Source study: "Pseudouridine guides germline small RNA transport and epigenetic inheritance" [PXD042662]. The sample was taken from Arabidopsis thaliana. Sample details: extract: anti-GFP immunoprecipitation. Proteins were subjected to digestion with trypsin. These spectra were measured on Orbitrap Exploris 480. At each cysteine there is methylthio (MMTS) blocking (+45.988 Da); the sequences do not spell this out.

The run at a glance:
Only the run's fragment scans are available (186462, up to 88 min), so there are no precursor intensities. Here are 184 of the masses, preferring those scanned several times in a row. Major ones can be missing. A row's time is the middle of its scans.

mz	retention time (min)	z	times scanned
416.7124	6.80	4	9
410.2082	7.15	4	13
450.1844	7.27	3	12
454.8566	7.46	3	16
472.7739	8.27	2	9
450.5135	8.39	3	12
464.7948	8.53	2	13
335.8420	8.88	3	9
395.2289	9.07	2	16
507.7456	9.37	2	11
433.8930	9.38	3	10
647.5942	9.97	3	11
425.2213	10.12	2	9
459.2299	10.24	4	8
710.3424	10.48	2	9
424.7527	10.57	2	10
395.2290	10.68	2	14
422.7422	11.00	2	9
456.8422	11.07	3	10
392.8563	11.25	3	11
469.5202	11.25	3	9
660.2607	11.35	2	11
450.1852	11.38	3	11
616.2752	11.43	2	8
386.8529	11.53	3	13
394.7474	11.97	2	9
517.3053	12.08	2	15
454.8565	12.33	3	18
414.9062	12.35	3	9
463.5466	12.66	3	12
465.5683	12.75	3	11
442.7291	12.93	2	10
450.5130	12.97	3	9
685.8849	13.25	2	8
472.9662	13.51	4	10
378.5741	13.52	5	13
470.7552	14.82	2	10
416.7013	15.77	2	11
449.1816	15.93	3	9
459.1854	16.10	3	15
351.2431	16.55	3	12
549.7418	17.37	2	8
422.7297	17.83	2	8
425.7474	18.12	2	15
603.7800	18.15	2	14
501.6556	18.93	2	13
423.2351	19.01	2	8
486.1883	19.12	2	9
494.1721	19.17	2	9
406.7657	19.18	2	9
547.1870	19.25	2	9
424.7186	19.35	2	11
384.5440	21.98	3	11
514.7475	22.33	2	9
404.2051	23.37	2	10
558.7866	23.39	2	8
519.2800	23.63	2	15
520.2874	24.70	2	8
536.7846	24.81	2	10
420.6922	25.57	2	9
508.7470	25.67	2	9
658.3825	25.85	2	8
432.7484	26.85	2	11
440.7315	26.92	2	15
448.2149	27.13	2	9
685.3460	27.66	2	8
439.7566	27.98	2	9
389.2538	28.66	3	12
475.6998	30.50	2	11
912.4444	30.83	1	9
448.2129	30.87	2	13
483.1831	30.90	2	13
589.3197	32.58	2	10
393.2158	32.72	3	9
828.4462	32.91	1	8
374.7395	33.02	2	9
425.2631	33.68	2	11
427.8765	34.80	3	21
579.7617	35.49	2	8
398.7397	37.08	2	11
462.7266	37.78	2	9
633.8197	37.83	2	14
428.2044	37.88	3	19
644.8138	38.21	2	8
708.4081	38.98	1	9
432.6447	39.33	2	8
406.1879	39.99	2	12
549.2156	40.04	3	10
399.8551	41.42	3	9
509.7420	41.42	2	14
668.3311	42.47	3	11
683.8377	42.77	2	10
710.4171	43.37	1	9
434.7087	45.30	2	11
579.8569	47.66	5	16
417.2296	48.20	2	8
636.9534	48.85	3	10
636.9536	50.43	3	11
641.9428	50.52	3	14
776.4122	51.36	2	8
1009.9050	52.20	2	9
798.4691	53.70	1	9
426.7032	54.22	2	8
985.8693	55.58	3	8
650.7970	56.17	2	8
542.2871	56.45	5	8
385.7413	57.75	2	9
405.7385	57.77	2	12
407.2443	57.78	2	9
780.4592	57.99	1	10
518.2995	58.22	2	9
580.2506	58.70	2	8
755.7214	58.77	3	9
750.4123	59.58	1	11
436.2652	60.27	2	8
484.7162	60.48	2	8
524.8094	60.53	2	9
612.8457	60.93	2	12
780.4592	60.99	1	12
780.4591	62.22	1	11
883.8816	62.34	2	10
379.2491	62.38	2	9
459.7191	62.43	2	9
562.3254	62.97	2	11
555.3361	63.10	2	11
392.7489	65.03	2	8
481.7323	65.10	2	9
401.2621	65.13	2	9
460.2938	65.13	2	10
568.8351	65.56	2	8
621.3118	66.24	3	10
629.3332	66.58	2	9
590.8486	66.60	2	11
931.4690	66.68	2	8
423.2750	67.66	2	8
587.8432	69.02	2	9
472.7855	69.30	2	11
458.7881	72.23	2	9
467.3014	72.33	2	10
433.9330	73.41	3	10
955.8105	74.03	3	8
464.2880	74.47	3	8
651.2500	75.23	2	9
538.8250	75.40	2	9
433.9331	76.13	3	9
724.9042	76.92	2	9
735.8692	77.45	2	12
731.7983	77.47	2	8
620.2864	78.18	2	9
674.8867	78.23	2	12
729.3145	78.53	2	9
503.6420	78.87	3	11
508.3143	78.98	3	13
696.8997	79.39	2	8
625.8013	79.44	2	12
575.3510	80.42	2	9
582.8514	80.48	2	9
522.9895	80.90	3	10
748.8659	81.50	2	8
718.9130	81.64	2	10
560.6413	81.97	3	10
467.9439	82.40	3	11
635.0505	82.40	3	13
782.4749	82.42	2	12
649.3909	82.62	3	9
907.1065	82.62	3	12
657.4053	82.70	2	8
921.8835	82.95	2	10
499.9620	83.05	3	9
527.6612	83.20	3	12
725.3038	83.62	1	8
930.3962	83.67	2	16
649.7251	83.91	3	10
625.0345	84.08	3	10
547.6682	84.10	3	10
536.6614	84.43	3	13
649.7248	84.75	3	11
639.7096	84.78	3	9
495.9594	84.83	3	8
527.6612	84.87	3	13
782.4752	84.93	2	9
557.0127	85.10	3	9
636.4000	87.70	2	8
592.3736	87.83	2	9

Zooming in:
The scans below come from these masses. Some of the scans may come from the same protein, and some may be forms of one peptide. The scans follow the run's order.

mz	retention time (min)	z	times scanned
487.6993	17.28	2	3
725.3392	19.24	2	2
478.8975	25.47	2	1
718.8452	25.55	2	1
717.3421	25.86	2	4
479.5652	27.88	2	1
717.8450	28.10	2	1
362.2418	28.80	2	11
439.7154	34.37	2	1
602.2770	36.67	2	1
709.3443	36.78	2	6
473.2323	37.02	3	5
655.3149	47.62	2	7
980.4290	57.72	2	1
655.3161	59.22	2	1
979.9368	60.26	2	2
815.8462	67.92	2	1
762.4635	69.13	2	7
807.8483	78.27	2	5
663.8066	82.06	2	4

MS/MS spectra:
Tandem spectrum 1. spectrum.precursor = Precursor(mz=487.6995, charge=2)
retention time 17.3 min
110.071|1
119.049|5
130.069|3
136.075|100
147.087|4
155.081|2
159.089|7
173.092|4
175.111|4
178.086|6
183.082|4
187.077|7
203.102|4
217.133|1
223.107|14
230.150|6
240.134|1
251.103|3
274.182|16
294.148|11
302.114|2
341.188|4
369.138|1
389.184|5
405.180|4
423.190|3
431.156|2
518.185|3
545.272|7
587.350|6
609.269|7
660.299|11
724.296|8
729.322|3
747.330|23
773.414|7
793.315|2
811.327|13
Likeliest peptide: YSDWEM[+15.9949]K [confident, 99%]
Annotation: 136.075 = Imm-Y, 159.089 = Imm-W, 223.107 = a_2, 230.150 = y_2-CH4SO, 251.103 = b_2, 294.148 = y_2, 302.114 = internal DW, 405.180 = y_3-H2O, 423.190 = y_3, 431.156 = internal DWE, 518.185 = internal SDWE, 545.272 = y_4-CH4SO, 609.269 = y_4, 660.299 = y_5-CH4SO, 724.296 = y_5, 747.330 = y_6-CH4SO, 793.315 = y_6-H2O, 811.327 = y_6

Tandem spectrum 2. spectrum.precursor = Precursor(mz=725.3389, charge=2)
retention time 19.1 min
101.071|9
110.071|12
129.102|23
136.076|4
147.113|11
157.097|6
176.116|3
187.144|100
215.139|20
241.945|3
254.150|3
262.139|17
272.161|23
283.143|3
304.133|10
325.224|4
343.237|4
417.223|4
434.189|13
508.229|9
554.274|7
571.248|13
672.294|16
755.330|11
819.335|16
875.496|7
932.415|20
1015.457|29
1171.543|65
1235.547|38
Likeliest peptide: TIGVM[+15.9949]IM[+15.9949]THGDDK [confident, 99%]
Annotation: 110.071 = Imm-H, 129.102 = y_1-H2O, 147.113 = y_1, 157.097 = internal GV, 187.144 = a_2, 215.139 = b_2, 254.150 = b_3-H2O, 262.139 = y_2, 272.161 = b_3, 304.133 = internal GVM[+15.9949], 434.189 = y_4, 571.248 = y_5, 672.294 = y_6, 755.330 = y_7-CH4SO, 819.335 = y_7, 932.415 = y_8, 1015.457 = y_9-CH4SO, 1171.543 = y_11-CH4SO, 1235.547 = y_11

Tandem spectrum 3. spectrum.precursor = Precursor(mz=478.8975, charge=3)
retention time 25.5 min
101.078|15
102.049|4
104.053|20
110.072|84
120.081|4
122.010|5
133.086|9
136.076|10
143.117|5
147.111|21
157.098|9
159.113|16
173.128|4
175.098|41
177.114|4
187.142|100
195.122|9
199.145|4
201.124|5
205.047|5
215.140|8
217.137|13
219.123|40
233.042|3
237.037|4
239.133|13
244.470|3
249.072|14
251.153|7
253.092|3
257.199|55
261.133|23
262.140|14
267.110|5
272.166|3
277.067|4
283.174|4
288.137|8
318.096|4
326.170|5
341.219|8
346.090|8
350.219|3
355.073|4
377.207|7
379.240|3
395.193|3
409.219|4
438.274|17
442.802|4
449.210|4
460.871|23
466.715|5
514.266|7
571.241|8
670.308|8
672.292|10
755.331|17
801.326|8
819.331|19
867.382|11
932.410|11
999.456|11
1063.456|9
Likeliest peptide: TIGVMIM[+15.9949]THGDDK selected as M+1 [confident, 99%]
Annotation: 104.053 = Imm-M, 110.072 = Imm-H, 147.111 = y_1, 187.142 = a_2, 215.140 = b_2, 262.140 = y_2, 272.166 = b_3, 288.137 = internal GVM, 466.715 = y_8++, 571.241 = y_5, 672.292 = y_6, 755.331 = y_7-CH4SO, 801.326 = y_7-H2O, 819.331 = y_7, 932.410 = y_8, 999.456 = y_9-CH4SO, 1063.456 = y_9

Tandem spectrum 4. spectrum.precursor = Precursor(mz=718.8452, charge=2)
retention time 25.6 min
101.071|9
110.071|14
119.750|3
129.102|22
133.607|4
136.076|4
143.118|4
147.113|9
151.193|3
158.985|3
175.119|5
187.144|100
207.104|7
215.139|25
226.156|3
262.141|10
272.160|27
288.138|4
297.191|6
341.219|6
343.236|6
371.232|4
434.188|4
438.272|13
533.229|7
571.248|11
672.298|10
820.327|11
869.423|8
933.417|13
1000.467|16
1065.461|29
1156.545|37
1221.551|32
Likeliest peptide: TIGVM[+15.9949]IMTHGDDK selected as M+3 [leaning, 65%]; TIGVMIM[+15.9949]THGDDK selected as M+3 [doubtful, 30%]
Positional isomers that this scan does not fully resolve.
Annotation, taking the likeliest candidate: 110.071 = Imm-H, 129.102 = y_1-H2O, 147.113 = y_1, 187.144 = a_2, 215.139 = b_2, 262.141 = y_2, 272.160 = b_3, 343.236 = a_4, 371.232 = b_4, 434.188 = y_4, 571.248 = y_5, 672.298 = y_6

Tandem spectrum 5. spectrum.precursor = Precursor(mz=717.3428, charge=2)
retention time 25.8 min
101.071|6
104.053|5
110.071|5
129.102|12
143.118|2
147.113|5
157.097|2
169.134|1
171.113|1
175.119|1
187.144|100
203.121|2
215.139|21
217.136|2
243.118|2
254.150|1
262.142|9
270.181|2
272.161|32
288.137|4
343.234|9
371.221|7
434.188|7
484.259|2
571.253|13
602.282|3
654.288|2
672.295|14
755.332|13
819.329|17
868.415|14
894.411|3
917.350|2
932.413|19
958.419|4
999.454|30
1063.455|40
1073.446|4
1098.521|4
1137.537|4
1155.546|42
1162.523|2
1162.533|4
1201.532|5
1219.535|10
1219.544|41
Compared with scan 2, this peptide measures about 15.99 Da lighter. Recurring here: scan 2's b_3, y_1, y_2, y_4, y_5, y_6, y_7 and y_8. Moved by the same mass: scan 2's y_11 to 1219.544.
Likeliest peptide: TIGVMIM[+15.9949]THGDDK [confident, 99%]
Annotation: 104.053 = Imm-M, 110.071 = Imm-H, 129.102 = y_1-H2O, 143.118 = internal IG-CO, 147.113 = y_1, 157.097 = internal GV, 171.113 = internal IG, 187.144 = a_2, 215.139 = b_2, 254.150 = b_3-H2O, 262.142 = y_2, 270.181 = internal IGV, 272.161 = b_3, 288.137 = internal GVM, 434.188 = y_4, 484.259 = b_5-H2O, 571.253 = y_5, 654.288 = y_6-H2O, 672.295 = y_6, 755.332 = y_7-CH4SO, 819.329 = y_7, 868.415 = y_8-CH4SO, 932.413 = y_8, 999.454 = y_9-CH4SO, 1063.455 = y_9, 1098.521 = y_10-CH4SO, 1155.546 = y_11-CH4SO, 1162.523 = y_10, 1201.532 = y_11-H2O, 1219.544 = y_11

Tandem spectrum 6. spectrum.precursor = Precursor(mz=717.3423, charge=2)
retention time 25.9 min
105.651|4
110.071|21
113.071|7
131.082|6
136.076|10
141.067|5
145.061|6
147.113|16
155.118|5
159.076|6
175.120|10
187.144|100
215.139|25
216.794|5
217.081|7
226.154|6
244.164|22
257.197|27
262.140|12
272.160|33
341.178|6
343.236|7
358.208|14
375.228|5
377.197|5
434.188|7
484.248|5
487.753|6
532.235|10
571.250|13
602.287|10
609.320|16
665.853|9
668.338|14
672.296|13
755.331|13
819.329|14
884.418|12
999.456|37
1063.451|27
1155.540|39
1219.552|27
Same precursor as scan 5 and at about the same time. Shared peaks include that scan's y_1, y_2, y_4, y_5, y_6, y_7, y_9 and y_11.
Likeliest peptide: TIGVMIM[+15.9949]THGDDK [fairly confident, 95%]
Annotation: 110.071 = Imm-H, 147.113 = y_1, 187.144 = a_2, 215.139 = b_2, 244.164 = a_3, 262.140 = y_2, 272.160 = b_3, 434.188 = y_4, 532.235 = y_9++, 571.250 = y_5, 672.296 = y_6, 755.331 = y_7-CH4SO, 819.329 = y_7, 999.456 = y_9-CH4SO, 1063.451 = y_9, 1155.540 = y_11-CH4SO, 1219.552 = y_11

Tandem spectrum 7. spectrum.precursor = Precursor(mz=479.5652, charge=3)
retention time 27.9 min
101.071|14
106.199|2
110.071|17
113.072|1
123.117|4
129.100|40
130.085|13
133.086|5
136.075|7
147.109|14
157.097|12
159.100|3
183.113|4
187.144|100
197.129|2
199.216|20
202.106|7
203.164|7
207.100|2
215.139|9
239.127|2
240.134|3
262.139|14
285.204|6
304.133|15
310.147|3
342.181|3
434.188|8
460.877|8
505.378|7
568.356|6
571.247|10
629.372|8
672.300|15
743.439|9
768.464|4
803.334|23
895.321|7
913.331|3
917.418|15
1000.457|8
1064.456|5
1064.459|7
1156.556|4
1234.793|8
Likeliest peptide: TIGVM[+15.9949]IMTHGDDK selected as M+3 [confident, 98%]
Annotation: 110.071 = Imm-H, 130.085 = y_1-NH3, 157.097 = internal GV, 187.144 = a_2, 197.129 = b_2-H2O, 215.139 = b_2, 262.139 = y_2, 304.133 = internal GVM[+15.9949], 434.188 = y_4, 571.247 = y_5, 672.300 = y_6, 803.334 = y_7

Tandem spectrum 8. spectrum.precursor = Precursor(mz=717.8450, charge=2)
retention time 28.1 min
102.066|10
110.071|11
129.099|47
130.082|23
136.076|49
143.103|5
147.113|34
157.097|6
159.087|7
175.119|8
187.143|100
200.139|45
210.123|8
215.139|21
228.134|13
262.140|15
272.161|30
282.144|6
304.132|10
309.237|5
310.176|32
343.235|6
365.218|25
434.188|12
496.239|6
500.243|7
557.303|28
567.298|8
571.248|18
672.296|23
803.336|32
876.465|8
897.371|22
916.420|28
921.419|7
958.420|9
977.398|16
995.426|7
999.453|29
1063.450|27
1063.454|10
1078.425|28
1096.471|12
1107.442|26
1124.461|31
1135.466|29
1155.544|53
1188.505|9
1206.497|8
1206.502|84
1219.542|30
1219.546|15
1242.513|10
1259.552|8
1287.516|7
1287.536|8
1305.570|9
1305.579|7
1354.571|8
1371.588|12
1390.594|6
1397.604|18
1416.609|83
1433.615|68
Likeliest peptide: TIGVM[+15.9949]IMTHGDDK selected as M+1 [confident, 99%]
Annotation: 110.071 = Imm-H, 147.113 = y_1, 187.143 = a_2, 215.139 = b_2, 262.140 = y_2, 272.161 = b_3, 304.132 = internal GVM[+15.9949], 434.188 = y_4, 571.248 = y_5, 672.296 = y_6, 803.336 = y_7, 916.420 = y_8, 999.453 = y_9-CH4SO, 1063.454 = y_9, 1155.544 = y_11-CH4SO, 1219.546 = y_11

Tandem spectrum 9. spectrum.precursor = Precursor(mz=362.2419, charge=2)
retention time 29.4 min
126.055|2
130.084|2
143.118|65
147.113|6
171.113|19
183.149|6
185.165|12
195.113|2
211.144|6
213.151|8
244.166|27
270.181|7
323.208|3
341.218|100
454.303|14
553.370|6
Likeliest peptide: GLVLPPK [confident, 99%]
Annotation: 143.118 = a_2, 147.113 = y_1, 171.113 = b_2, 183.149 = internal LP-CO, 195.113 = internal PP, 211.144 = internal LP, 244.166 = y_2, 270.181 = b_3, 323.208 = y_3-H2O, 341.218 = y_3, 454.303 = y_4, 553.370 = y_5

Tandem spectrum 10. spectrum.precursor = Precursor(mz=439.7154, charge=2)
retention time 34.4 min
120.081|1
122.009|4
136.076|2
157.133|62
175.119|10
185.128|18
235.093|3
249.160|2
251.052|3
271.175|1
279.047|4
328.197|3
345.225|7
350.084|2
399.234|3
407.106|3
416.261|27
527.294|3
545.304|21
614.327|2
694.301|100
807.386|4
Likeliest peptide: ALCEAGIR [confident, 99%]
Annotation: 157.133 = a_2, 175.119 = y_1, 185.128 = b_2, 251.052 = internal CE-CO, 271.175 = y_2-NH3, 279.047 = internal CE, 328.197 = y_3-NH3, 345.225 = y_3, 350.084 = internal CEA, 399.234 = y_4-NH3, 407.106 = internal CEAG, 416.261 = y_4, 527.294 = y_5-H2O, 545.304 = y_5, 694.301 = y_6, 807.386 = y_7

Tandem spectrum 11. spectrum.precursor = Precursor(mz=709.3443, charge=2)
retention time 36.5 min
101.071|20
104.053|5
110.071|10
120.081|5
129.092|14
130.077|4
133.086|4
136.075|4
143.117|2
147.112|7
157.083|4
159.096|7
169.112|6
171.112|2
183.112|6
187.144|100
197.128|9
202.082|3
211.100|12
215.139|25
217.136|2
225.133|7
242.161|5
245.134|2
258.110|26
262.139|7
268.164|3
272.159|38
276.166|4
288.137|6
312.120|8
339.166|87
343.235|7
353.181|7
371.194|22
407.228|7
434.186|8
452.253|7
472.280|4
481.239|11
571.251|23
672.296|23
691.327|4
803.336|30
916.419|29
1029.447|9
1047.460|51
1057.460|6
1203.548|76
Against scan 6, the neutral mass is about 16.00 Da lighter. The peaks in common include scan 6's b_2, b_3, y_1, y_2, y_4, y_5 and y_6. Moved by the same mass: that scan's y_7 to 803.336, y_9 to 1047.460, y_11 to 1203.548.
Likeliest peptide: TIGVMIMTHGDDK [confident, 99%]
Annotation: 104.053 = Imm-M, 110.071 = Imm-H, 143.117 = internal IG-CO, 147.112 = y_1, 171.112 = internal IG, 187.144 = a_2, 197.128 = b_2-H2O, 215.139 = b_2, 217.136 = internal MI-CO, 245.134 = internal MI, 262.139 = y_2, 272.159 = b_3, 288.137 = internal GVM, 434.186 = y_4, 571.251 = y_5, 672.296 = y_6, 803.336 = y_7, 916.419 = y_8, 1029.447 = y_9-H2O, 1047.460 = y_9, 1203.548 = y_11

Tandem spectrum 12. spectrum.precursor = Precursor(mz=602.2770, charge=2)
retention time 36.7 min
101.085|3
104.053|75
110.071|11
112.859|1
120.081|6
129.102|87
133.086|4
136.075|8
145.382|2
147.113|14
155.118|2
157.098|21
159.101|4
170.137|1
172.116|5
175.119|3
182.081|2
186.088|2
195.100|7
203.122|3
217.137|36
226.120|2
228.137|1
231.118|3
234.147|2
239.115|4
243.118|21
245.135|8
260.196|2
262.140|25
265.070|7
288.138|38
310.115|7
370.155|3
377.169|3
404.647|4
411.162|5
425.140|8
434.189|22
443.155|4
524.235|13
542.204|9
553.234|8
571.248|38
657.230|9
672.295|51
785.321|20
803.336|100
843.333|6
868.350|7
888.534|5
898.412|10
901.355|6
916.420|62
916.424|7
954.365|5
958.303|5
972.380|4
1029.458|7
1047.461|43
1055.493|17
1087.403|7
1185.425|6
Relative to scan 11, the neutral mass is about 214.13 Da lighter. Shared peaks include scan 11's y_1, y_2, y_4, y_5, y_6, y_7, y_8 and y_9.
Likeliest peptide: GVMIMTHGDDK [confident, 99%]
Annotation: 104.053 = Imm-M, 110.071 = Imm-H, 129.102 = a_2, 147.113 = y_1, 157.098 = b_2, 203.122 = internal VM-CO, 231.118 = internal VM, 239.115 = internal TH, 262.140 = y_2, 288.138 = b_3, 310.115 = internal HGD, 370.155 = internal MTH, 377.169 = y_3, 411.162 = internal THGD, 425.140 = internal HGDD, 434.189 = y_4, 524.235 = y_9++, 553.234 = y_5-H2O, 571.248 = y_5, 672.295 = y_6, 785.321 = y_7-H2O, 803.336 = y_7, 898.412 = y_8-H2O, 916.420 = y_8, 1029.458 = y_9-H2O, 1047.461 = y_9

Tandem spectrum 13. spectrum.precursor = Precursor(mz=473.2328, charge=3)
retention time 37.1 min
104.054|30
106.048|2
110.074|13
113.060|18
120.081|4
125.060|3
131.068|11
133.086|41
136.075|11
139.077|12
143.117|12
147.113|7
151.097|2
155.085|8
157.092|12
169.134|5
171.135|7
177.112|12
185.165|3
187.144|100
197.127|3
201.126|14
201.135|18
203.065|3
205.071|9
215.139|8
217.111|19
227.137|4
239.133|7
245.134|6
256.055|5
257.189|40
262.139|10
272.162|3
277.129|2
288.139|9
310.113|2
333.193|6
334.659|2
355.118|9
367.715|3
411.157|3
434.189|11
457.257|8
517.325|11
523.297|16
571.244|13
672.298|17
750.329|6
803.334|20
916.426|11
The same neutral mass as scan 11, at another charge. Shared peaks include that scan's b_3, y_1, y_2, y_4, y_5, y_6, y_7 and y_8.
Likeliest peptide: TIGVMIMTHGDDK [confident, 99%]
Annotation: 104.054 = Imm-M, 110.074 = Imm-H, 147.113 = y_1, 187.144 = a_2, 197.127 = b_2-H2O, 215.139 = b_2, 245.134 = internal MI, 262.139 = y_2, 272.162 = b_3, 288.139 = internal GVM, 310.113 = internal HGD, 434.189 = y_4, 571.244 = y_5, 672.298 = y_6, 803.334 = y_7, 916.426 = y_8

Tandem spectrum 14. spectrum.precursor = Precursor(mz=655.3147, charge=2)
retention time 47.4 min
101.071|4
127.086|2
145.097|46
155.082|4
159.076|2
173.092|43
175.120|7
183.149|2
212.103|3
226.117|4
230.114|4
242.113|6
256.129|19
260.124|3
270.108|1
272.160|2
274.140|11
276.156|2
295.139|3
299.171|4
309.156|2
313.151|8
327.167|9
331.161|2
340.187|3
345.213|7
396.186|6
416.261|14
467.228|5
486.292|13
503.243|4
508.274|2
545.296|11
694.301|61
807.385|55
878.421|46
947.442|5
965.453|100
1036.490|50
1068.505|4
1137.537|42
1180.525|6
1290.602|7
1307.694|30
Compared with scan 10, the neutral mass is about 431.20 Da heavier. The peaks in common include scan 10's y_1, y_4, y_6 and y_7.
Likeliest peptide: TATASALCEAGIR [confident, 99%]
Annotation: 145.097 = a_2, 155.082 = b_2-H2O, 159.076 = internal AS, 173.092 = b_2, 175.120 = y_1, 212.103 = internal ASA-H2O, 230.114 = internal ASA, 242.113 = internal TAS-H2O, 256.129 = b_3-H2O, 260.124 = internal TAS, 272.160 = internal SAL, 274.140 = b_3, 327.167 = b_4-H2O, 331.161 = internal ATAS, 416.261 = y_4, 503.243 = b_6, 694.301 = y_6, 807.385 = y_7, 878.421 = y_8, 947.442 = y_9-H2O, 965.453 = y_9, 1036.490 = y_10, 1137.537 = y_11

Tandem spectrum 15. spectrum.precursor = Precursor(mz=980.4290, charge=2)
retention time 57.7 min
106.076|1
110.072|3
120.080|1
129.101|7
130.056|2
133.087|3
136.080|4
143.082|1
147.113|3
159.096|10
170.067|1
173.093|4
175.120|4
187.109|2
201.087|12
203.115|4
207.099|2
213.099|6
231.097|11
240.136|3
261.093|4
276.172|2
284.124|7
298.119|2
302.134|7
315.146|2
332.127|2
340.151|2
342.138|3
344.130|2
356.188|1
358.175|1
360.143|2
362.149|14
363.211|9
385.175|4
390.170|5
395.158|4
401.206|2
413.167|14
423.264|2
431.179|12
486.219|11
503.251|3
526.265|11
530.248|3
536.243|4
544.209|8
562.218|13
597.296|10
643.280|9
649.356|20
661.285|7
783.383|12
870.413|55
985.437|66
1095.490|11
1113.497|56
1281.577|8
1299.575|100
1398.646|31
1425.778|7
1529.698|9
Likeliest peptide: AETEMVWQN[+0.9840]SWAYSTR [confident, 99%]
Annotation: 173.093 = a_2, 175.120 = y_1, 201.087 = b_2, 231.097 = internal ET, 261.093 = internal EM, 276.172 = y_2, 284.124 = b_3-H2O, 302.134 = b_3, 315.146 = internal WQ, 360.143 = internal ETE, 413.167 = b_4-H2O, 431.179 = b_4, 526.265 = y_4, 544.209 = b_5-H2O, 562.218 = b_5, 597.296 = y_5, 643.280 = b_6-H2O, 661.285 = b_6, 783.383 = y_6, 870.413 = y_7, 985.437 = y_8, 1095.490 = y_9-H2O, 1113.497 = y_9, 1281.577 = y_10-H2O, 1299.575 = y_10, 1398.646 = y_11, 1529.698 = y_12

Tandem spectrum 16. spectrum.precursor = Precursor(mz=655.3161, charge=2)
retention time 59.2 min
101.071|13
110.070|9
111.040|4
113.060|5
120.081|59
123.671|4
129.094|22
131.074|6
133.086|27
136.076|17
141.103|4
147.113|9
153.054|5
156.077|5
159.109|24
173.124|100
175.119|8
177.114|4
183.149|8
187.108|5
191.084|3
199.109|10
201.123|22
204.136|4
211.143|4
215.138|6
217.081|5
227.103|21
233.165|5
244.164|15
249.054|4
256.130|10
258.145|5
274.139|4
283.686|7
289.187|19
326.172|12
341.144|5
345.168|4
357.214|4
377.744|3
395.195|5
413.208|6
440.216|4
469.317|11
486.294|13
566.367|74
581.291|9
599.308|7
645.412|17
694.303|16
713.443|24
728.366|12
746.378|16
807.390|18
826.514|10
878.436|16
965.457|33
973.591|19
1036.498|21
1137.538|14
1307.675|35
The same precursor as scan 14, but 12 min later. Shared peaks include that scan's b_3, y_1, y_6, y_7, y_8, y_9, y_10 and y_11.
Likeliest peptide: TATASALCEAGIR [confident, 99%]
Annotation: 175.119 = y_1, 256.130 = b_3-H2O, 274.139 = b_3, 395.195 = y_7-H2O++, 694.303 = y_6, 807.390 = y_7, 878.436 = y_8, 965.457 = y_9, 1036.498 = y_10, 1137.538 = y_11

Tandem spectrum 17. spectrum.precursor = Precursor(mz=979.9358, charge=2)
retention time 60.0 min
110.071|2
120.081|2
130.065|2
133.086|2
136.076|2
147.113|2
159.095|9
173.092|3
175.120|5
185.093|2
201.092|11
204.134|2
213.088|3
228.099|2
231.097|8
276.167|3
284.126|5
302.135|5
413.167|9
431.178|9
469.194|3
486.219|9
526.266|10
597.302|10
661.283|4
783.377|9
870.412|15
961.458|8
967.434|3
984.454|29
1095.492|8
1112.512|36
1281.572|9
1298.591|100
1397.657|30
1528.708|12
Relative to scan 15, the neutral mass is about 0.99 Da lighter. Shared peaks include that scan's b_4, b_6, y_1, y_2, y_4, y_5, y_6 and y_7. Moved by the same mass: scan 15's y_8 to 984.454, y_9 to 1112.512, y_10 to 1298.591, y_11 to 1397.657, y_12 to 1528.708.
Likeliest peptide: AETEMVWQNSWAYSTR [confident, 99%]
Annotation: 136.076 = Imm-Y, 173.092 = a_2, 175.120 = y_1, 213.088 = internal ET-H2O, 231.097 = internal ET, 276.167 = y_2, 284.126 = b_3-H2O, 302.135 = b_3, 413.167 = b_4-H2O, 431.178 = b_4, 526.266 = y_4, 597.302 = y_5, 661.283 = b_6, 783.377 = y_6, 870.412 = y_7, 967.434 = y_8-NH3, 984.454 = y_8, 1095.492 = y_9-NH3, 1112.512 = y_9, 1281.572 = y_10-NH3, 1298.591 = y_10, 1397.657 = y_11, 1528.708 = y_12

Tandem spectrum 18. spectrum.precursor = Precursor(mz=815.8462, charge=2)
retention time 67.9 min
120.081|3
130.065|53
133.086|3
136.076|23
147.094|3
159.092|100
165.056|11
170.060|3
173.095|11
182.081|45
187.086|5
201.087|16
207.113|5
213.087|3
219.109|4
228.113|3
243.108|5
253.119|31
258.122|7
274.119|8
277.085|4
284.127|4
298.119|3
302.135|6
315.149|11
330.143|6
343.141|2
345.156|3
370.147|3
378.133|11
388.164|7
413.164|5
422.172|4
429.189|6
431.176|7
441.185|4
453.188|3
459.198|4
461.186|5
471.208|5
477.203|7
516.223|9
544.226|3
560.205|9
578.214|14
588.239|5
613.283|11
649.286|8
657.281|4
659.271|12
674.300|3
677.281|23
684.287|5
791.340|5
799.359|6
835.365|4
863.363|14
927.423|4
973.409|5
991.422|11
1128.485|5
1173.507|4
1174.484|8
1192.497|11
Compared with scan 15, the neutral mass is about 329.17 Da lighter. Shared peaks include scan 15's b_2, b_3 and b_4.
Likeliest peptide: AETEM[+15.9949]VWQNSWAY [confident, 99%]
Annotation: 136.076 = Imm-Y, 159.092 = Imm-W, 182.081 = y_1, 201.087 = b_2, 243.108 = internal QN, 253.119 = y_2, 258.122 = internal WA, 274.119 = internal SW, 277.085 = internal EM[+15.9949], 284.127 = b_3-H2O, 302.135 = b_3, 330.143 = internal QNS, 345.156 = internal SWA, 378.133 = internal TEM[+15.9949], 388.164 = internal NSW, 413.164 = b_4-H2O, 429.189 = internal WQN, 431.176 = b_4, 459.198 = internal NSWA, 477.203 = internal TEM[+15.9949]V, 516.223 = internal WQNS, 560.205 = b_5-H2O, 578.214 = b_5, 613.283 = b_6-CH4SO, 649.286 = a_6, 659.271 = b_6-H2O, 677.281 = b_6, 799.359 = b_7-CH4SO, 835.365 = a_7, 863.363 = b_7, 927.423 = b_8-CH4SO, 973.409 = b_8-H2O, 991.422 = b_8, 1174.484 = b_10-H2O, 1192.497 = b_10

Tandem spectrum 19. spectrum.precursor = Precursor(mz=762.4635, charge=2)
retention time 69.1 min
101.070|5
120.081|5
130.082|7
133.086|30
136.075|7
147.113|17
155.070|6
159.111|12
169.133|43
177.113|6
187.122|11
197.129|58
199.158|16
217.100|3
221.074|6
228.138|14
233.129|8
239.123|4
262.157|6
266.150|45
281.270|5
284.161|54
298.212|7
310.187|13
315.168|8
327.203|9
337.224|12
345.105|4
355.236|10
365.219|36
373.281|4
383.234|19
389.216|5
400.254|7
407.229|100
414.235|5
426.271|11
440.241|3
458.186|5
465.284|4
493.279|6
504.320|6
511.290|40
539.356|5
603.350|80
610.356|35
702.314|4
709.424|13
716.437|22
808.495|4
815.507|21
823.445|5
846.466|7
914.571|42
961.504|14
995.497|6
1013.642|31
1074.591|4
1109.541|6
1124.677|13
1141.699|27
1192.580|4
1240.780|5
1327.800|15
Likeliest peptide: [+26.0157]-VASVQVVVIPVPYK [fairly confident, 90%]
Annotation: 101.070 = Imm-Q, 136.075 = Imm-Y, 147.113 = y_1, 169.133 = a_2, 197.129 = b_2, 266.150 = b_3-H2O, 284.161 = b_3, 298.212 = internal VVV, 315.168 = internal SVQ, 327.203 = internal VQV, 365.219 = b_4-H2O, 389.216 = y_3-H2O, 407.229 = y_3, 414.235 = internal SVQV, 426.271 = internal VQVV, 493.279 = b_5-H2O, 511.290 = b_5, 603.350 = y_5, 610.356 = b_6, 709.424 = b_7, 716.437 = y_6, 808.495 = b_8, 815.507 = y_7, 914.571 = y_8, 1013.642 = y_9, 1124.677 = y_10-NH3, 1141.699 = y_10, 1327.800 = y_12

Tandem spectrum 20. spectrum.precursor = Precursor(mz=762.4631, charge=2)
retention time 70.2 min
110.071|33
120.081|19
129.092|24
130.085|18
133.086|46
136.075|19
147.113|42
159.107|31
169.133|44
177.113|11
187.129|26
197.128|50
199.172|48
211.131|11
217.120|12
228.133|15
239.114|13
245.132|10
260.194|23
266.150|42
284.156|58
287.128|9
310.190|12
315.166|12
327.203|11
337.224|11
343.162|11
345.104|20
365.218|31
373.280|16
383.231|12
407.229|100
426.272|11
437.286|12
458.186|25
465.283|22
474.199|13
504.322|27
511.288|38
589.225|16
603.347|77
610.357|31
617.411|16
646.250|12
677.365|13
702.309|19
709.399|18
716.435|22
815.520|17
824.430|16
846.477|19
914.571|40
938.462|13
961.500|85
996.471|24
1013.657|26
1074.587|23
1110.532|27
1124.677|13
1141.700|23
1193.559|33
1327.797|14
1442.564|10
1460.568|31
Same precursor as scan 19. The peaks in common include scan 19's b_6, y_1, y_3, y_5, y_6, y_8, y_10 and y_12.
Likeliest peptide: [+26.0157]-VASVQVVVIPVPYK [fairly confident, 90%]
Annotation: 130.085 = y_1-NH3, 136.075 = Imm-Y, 147.113 = y_1, 169.133 = a_2, 197.128 = b_2, 228.133 = internal VQ, 266.150 = b_3-H2O, 315.166 = internal SVQ, 327.203 = internal VQV, 365.218 = b_4-H2O, 383.231 = b_4, 407.229 = y_3, 426.272 = internal VQVV, 511.288 = b_5, 603.347 = y_5, 610.357 = b_6, 716.435 = y_6, 914.571 = y_8, 1124.677 = y_10-NH3, 1141.700 = y_10, 1327.797 = y_12

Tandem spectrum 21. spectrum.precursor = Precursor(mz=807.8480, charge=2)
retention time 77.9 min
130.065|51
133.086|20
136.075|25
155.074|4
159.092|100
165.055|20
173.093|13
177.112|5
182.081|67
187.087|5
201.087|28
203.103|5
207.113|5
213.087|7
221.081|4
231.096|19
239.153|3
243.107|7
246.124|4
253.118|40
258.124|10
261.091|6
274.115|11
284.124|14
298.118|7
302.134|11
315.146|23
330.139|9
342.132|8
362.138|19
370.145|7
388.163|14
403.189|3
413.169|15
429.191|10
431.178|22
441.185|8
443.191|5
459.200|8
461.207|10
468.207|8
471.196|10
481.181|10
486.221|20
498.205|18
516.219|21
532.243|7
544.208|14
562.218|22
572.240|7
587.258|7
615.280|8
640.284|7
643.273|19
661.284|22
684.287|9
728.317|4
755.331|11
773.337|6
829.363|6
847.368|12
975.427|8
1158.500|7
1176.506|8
Compared with scan 18, this peptide measures about 16.00 Da lighter. Recurring here: scan 18's b_2, b_3, b_4, y_1 and y_2. Moved by the same mass: that scan's b_5 to 562.218, b_6 to 661.284, b_7 to 847.368, b_8 to 975.427, b_10 to 1176.506.
Likeliest peptide: AETEMVWQNSWAY [confident, 99%]
Annotation: 136.075 = Imm-Y, 159.092 = Imm-W, 173.093 = a_2, 182.081 = y_1, 201.087 = b_2, 203.103 = internal ET-CO, 213.087 = internal ET-H2O, 231.096 = internal ET, 243.107 = internal QN, 253.118 = y_2, 258.124 = internal WA, 261.091 = internal EM, 284.124 = b_3-H2O, 302.134 = b_3, 315.146 = internal WQ, 330.139 = internal QNS, 362.138 = internal TEM, 388.163 = internal NSW, 413.169 = b_4-H2O, 429.191 = internal WQN, 431.178 = b_4, 459.200 = internal NSWA, 461.207 = internal TEMV, 516.219 = internal WQNS, 544.208 = b_5-H2O, 562.218 = b_5, 643.273 = b_6-H2O, 661.284 = b_6, 829.363 = b_7-H2O, 847.368 = b_7, 975.427 = b_8, 1158.500 = b_10-H2O, 1176.506 = b_10

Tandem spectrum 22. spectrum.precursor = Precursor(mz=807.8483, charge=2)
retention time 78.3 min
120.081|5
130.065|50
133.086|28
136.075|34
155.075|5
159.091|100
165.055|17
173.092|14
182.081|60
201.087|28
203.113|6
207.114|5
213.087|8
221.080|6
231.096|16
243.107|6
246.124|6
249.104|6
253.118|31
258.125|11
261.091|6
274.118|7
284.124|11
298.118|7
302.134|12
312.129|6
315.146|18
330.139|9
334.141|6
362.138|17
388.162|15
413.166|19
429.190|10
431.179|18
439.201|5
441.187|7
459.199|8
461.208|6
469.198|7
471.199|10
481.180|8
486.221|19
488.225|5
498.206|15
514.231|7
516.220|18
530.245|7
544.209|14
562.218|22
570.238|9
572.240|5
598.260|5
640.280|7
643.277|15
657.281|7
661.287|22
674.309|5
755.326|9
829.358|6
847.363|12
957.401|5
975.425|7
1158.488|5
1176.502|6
The same precursor as scan 21 and at about the same time. Shared peaks include that scan's b_4, b_5, b_6, b_7, b_8, b_10, y_1 and y_2.
Likeliest peptide: AETEMVWQNSWAY [confident, 99%]
Annotation: 136.075 = Imm-Y, 159.091 = Imm-W, 173.092 = a_2, 182.081 = y_1, 201.087 = b_2, 213.087 = internal ET-H2O, 231.096 = internal ET, 243.107 = internal QN, 246.124 = internal SW-CO, 253.118 = y_2, 258.125 = internal WA, 261.091 = internal EM, 274.118 = internal SW, 284.124 = b_3-H2O, 302.134 = b_3, 312.129 = internal QNS-H2O, 315.146 = internal WQ, 330.139 = internal QNS, 362.138 = internal TEM, 388.162 = internal NSW, 413.166 = b_4-H2O, 429.190 = internal WQN, 431.179 = b_4, 439.201 = y_3, 459.199 = internal NSWA, 461.208 = internal TEMV, 516.220 = internal WQNS, 544.209 = b_5-H2O, 562.218 = b_5, 640.280 = y_5, 643.277 = b_6-H2O, 661.287 = b_6, 829.358 = b_7-H2O, 847.363 = b_7, 957.401 = b_8-H2O, 975.425 = b_8, 1158.488 = b_10-H2O, 1176.502 = b_10

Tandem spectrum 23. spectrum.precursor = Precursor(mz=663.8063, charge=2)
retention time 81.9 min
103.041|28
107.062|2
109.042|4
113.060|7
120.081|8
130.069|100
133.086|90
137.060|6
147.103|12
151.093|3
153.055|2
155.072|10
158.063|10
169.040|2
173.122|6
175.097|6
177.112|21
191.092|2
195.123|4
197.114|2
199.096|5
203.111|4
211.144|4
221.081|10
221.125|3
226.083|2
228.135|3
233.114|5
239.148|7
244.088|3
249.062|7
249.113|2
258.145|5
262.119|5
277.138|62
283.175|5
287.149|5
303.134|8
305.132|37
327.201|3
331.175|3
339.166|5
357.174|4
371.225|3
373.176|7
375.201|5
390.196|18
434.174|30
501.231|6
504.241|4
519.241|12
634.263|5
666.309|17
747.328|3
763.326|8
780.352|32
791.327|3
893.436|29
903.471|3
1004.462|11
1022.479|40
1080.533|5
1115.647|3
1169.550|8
Likeliest peptide: [+26.0157]-MFEINFENEK [fairly confident, 85%]
Annotation: 120.081 = Imm-F, 130.069 = a_1, 158.063 = b_1, 228.135 = internal IN, 258.145 = y_2-H2O, 262.119 = internal NF, 277.138 = a_2, 305.132 = b_2, 339.166 = internal EIN-H2O, 357.174 = internal EIN, 373.176 = y_3-NH3, 375.201 = internal INF, 390.196 = y_3, 434.174 = b_3, 501.231 = y_4-H2O, 519.241 = y_4, 666.309 = y_5, 763.326 = y_6-NH3, 780.352 = y_6, 893.436 = y_7, 1004.462 = y_8-H2O, 1022.479 = y_8, 1169.550 = y_9

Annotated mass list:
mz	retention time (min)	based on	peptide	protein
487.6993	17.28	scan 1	YSDWEM[+15.9949]K	At3g62120
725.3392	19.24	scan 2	TIGVM[+15.9949]IM[+15.9949]THGDDK	At3g62120
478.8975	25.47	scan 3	TIGVMIM[+15.9949]THGDDK selected as M+1	At3g62120
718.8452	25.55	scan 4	TIGVM[+15.9949]IMTHGDDK selected as M+3 (site uncertain)	At3g62120
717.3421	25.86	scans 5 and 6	TIGVMIM[+15.9949]THGDDK	At3g62120
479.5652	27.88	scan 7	TIGVM[+15.9949]IMTHGDDK selected as M+3	At3g62120
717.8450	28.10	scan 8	TIGVM[+15.9949]IMTHGDDK selected as M+1	At3g62120
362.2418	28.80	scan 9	GLVLPPK	At3g62120
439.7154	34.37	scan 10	ALCEAGIR	At3g62120
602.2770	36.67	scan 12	GVMIMTHGDDK	At3g62120
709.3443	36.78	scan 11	TIGVMIMTHGDDK	At3g62120
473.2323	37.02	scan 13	TIGVMIMTHGDDK	At3g62120
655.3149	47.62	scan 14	TATASALCEAGIR	At3g62120
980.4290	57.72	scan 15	AETEMVWQN[+0.9840]SWAYSTR	At3g62120
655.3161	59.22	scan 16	TATASALCEAGIR	At3g62120
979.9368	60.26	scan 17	AETEMVWQNSWAYSTR	At3g62120
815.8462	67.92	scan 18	AETEM[+15.9949]VWQNSWAY	At3g62120
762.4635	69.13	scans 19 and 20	[+26.0157]-VASVQVVVIPVPYK	At3g62120
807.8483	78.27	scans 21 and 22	AETEMVWQNSWAY	At3g62120
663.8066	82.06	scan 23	[+26.0157]-MFEINFENEK	At3g62120

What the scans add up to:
- Scans 1, 2, 3, 4, 5, 6, 7, 8, 9, 10, 11, 12, 13, 14, 15, 16, 17, 18, 19, 20, 21, 22 and 23: 10 peptides of Proline--tRNA ligase, cytoplasmic (At3g62120, Q9M1R2). These scans cover residues 284-343, 355-367 and 382-388 of its 530 residues.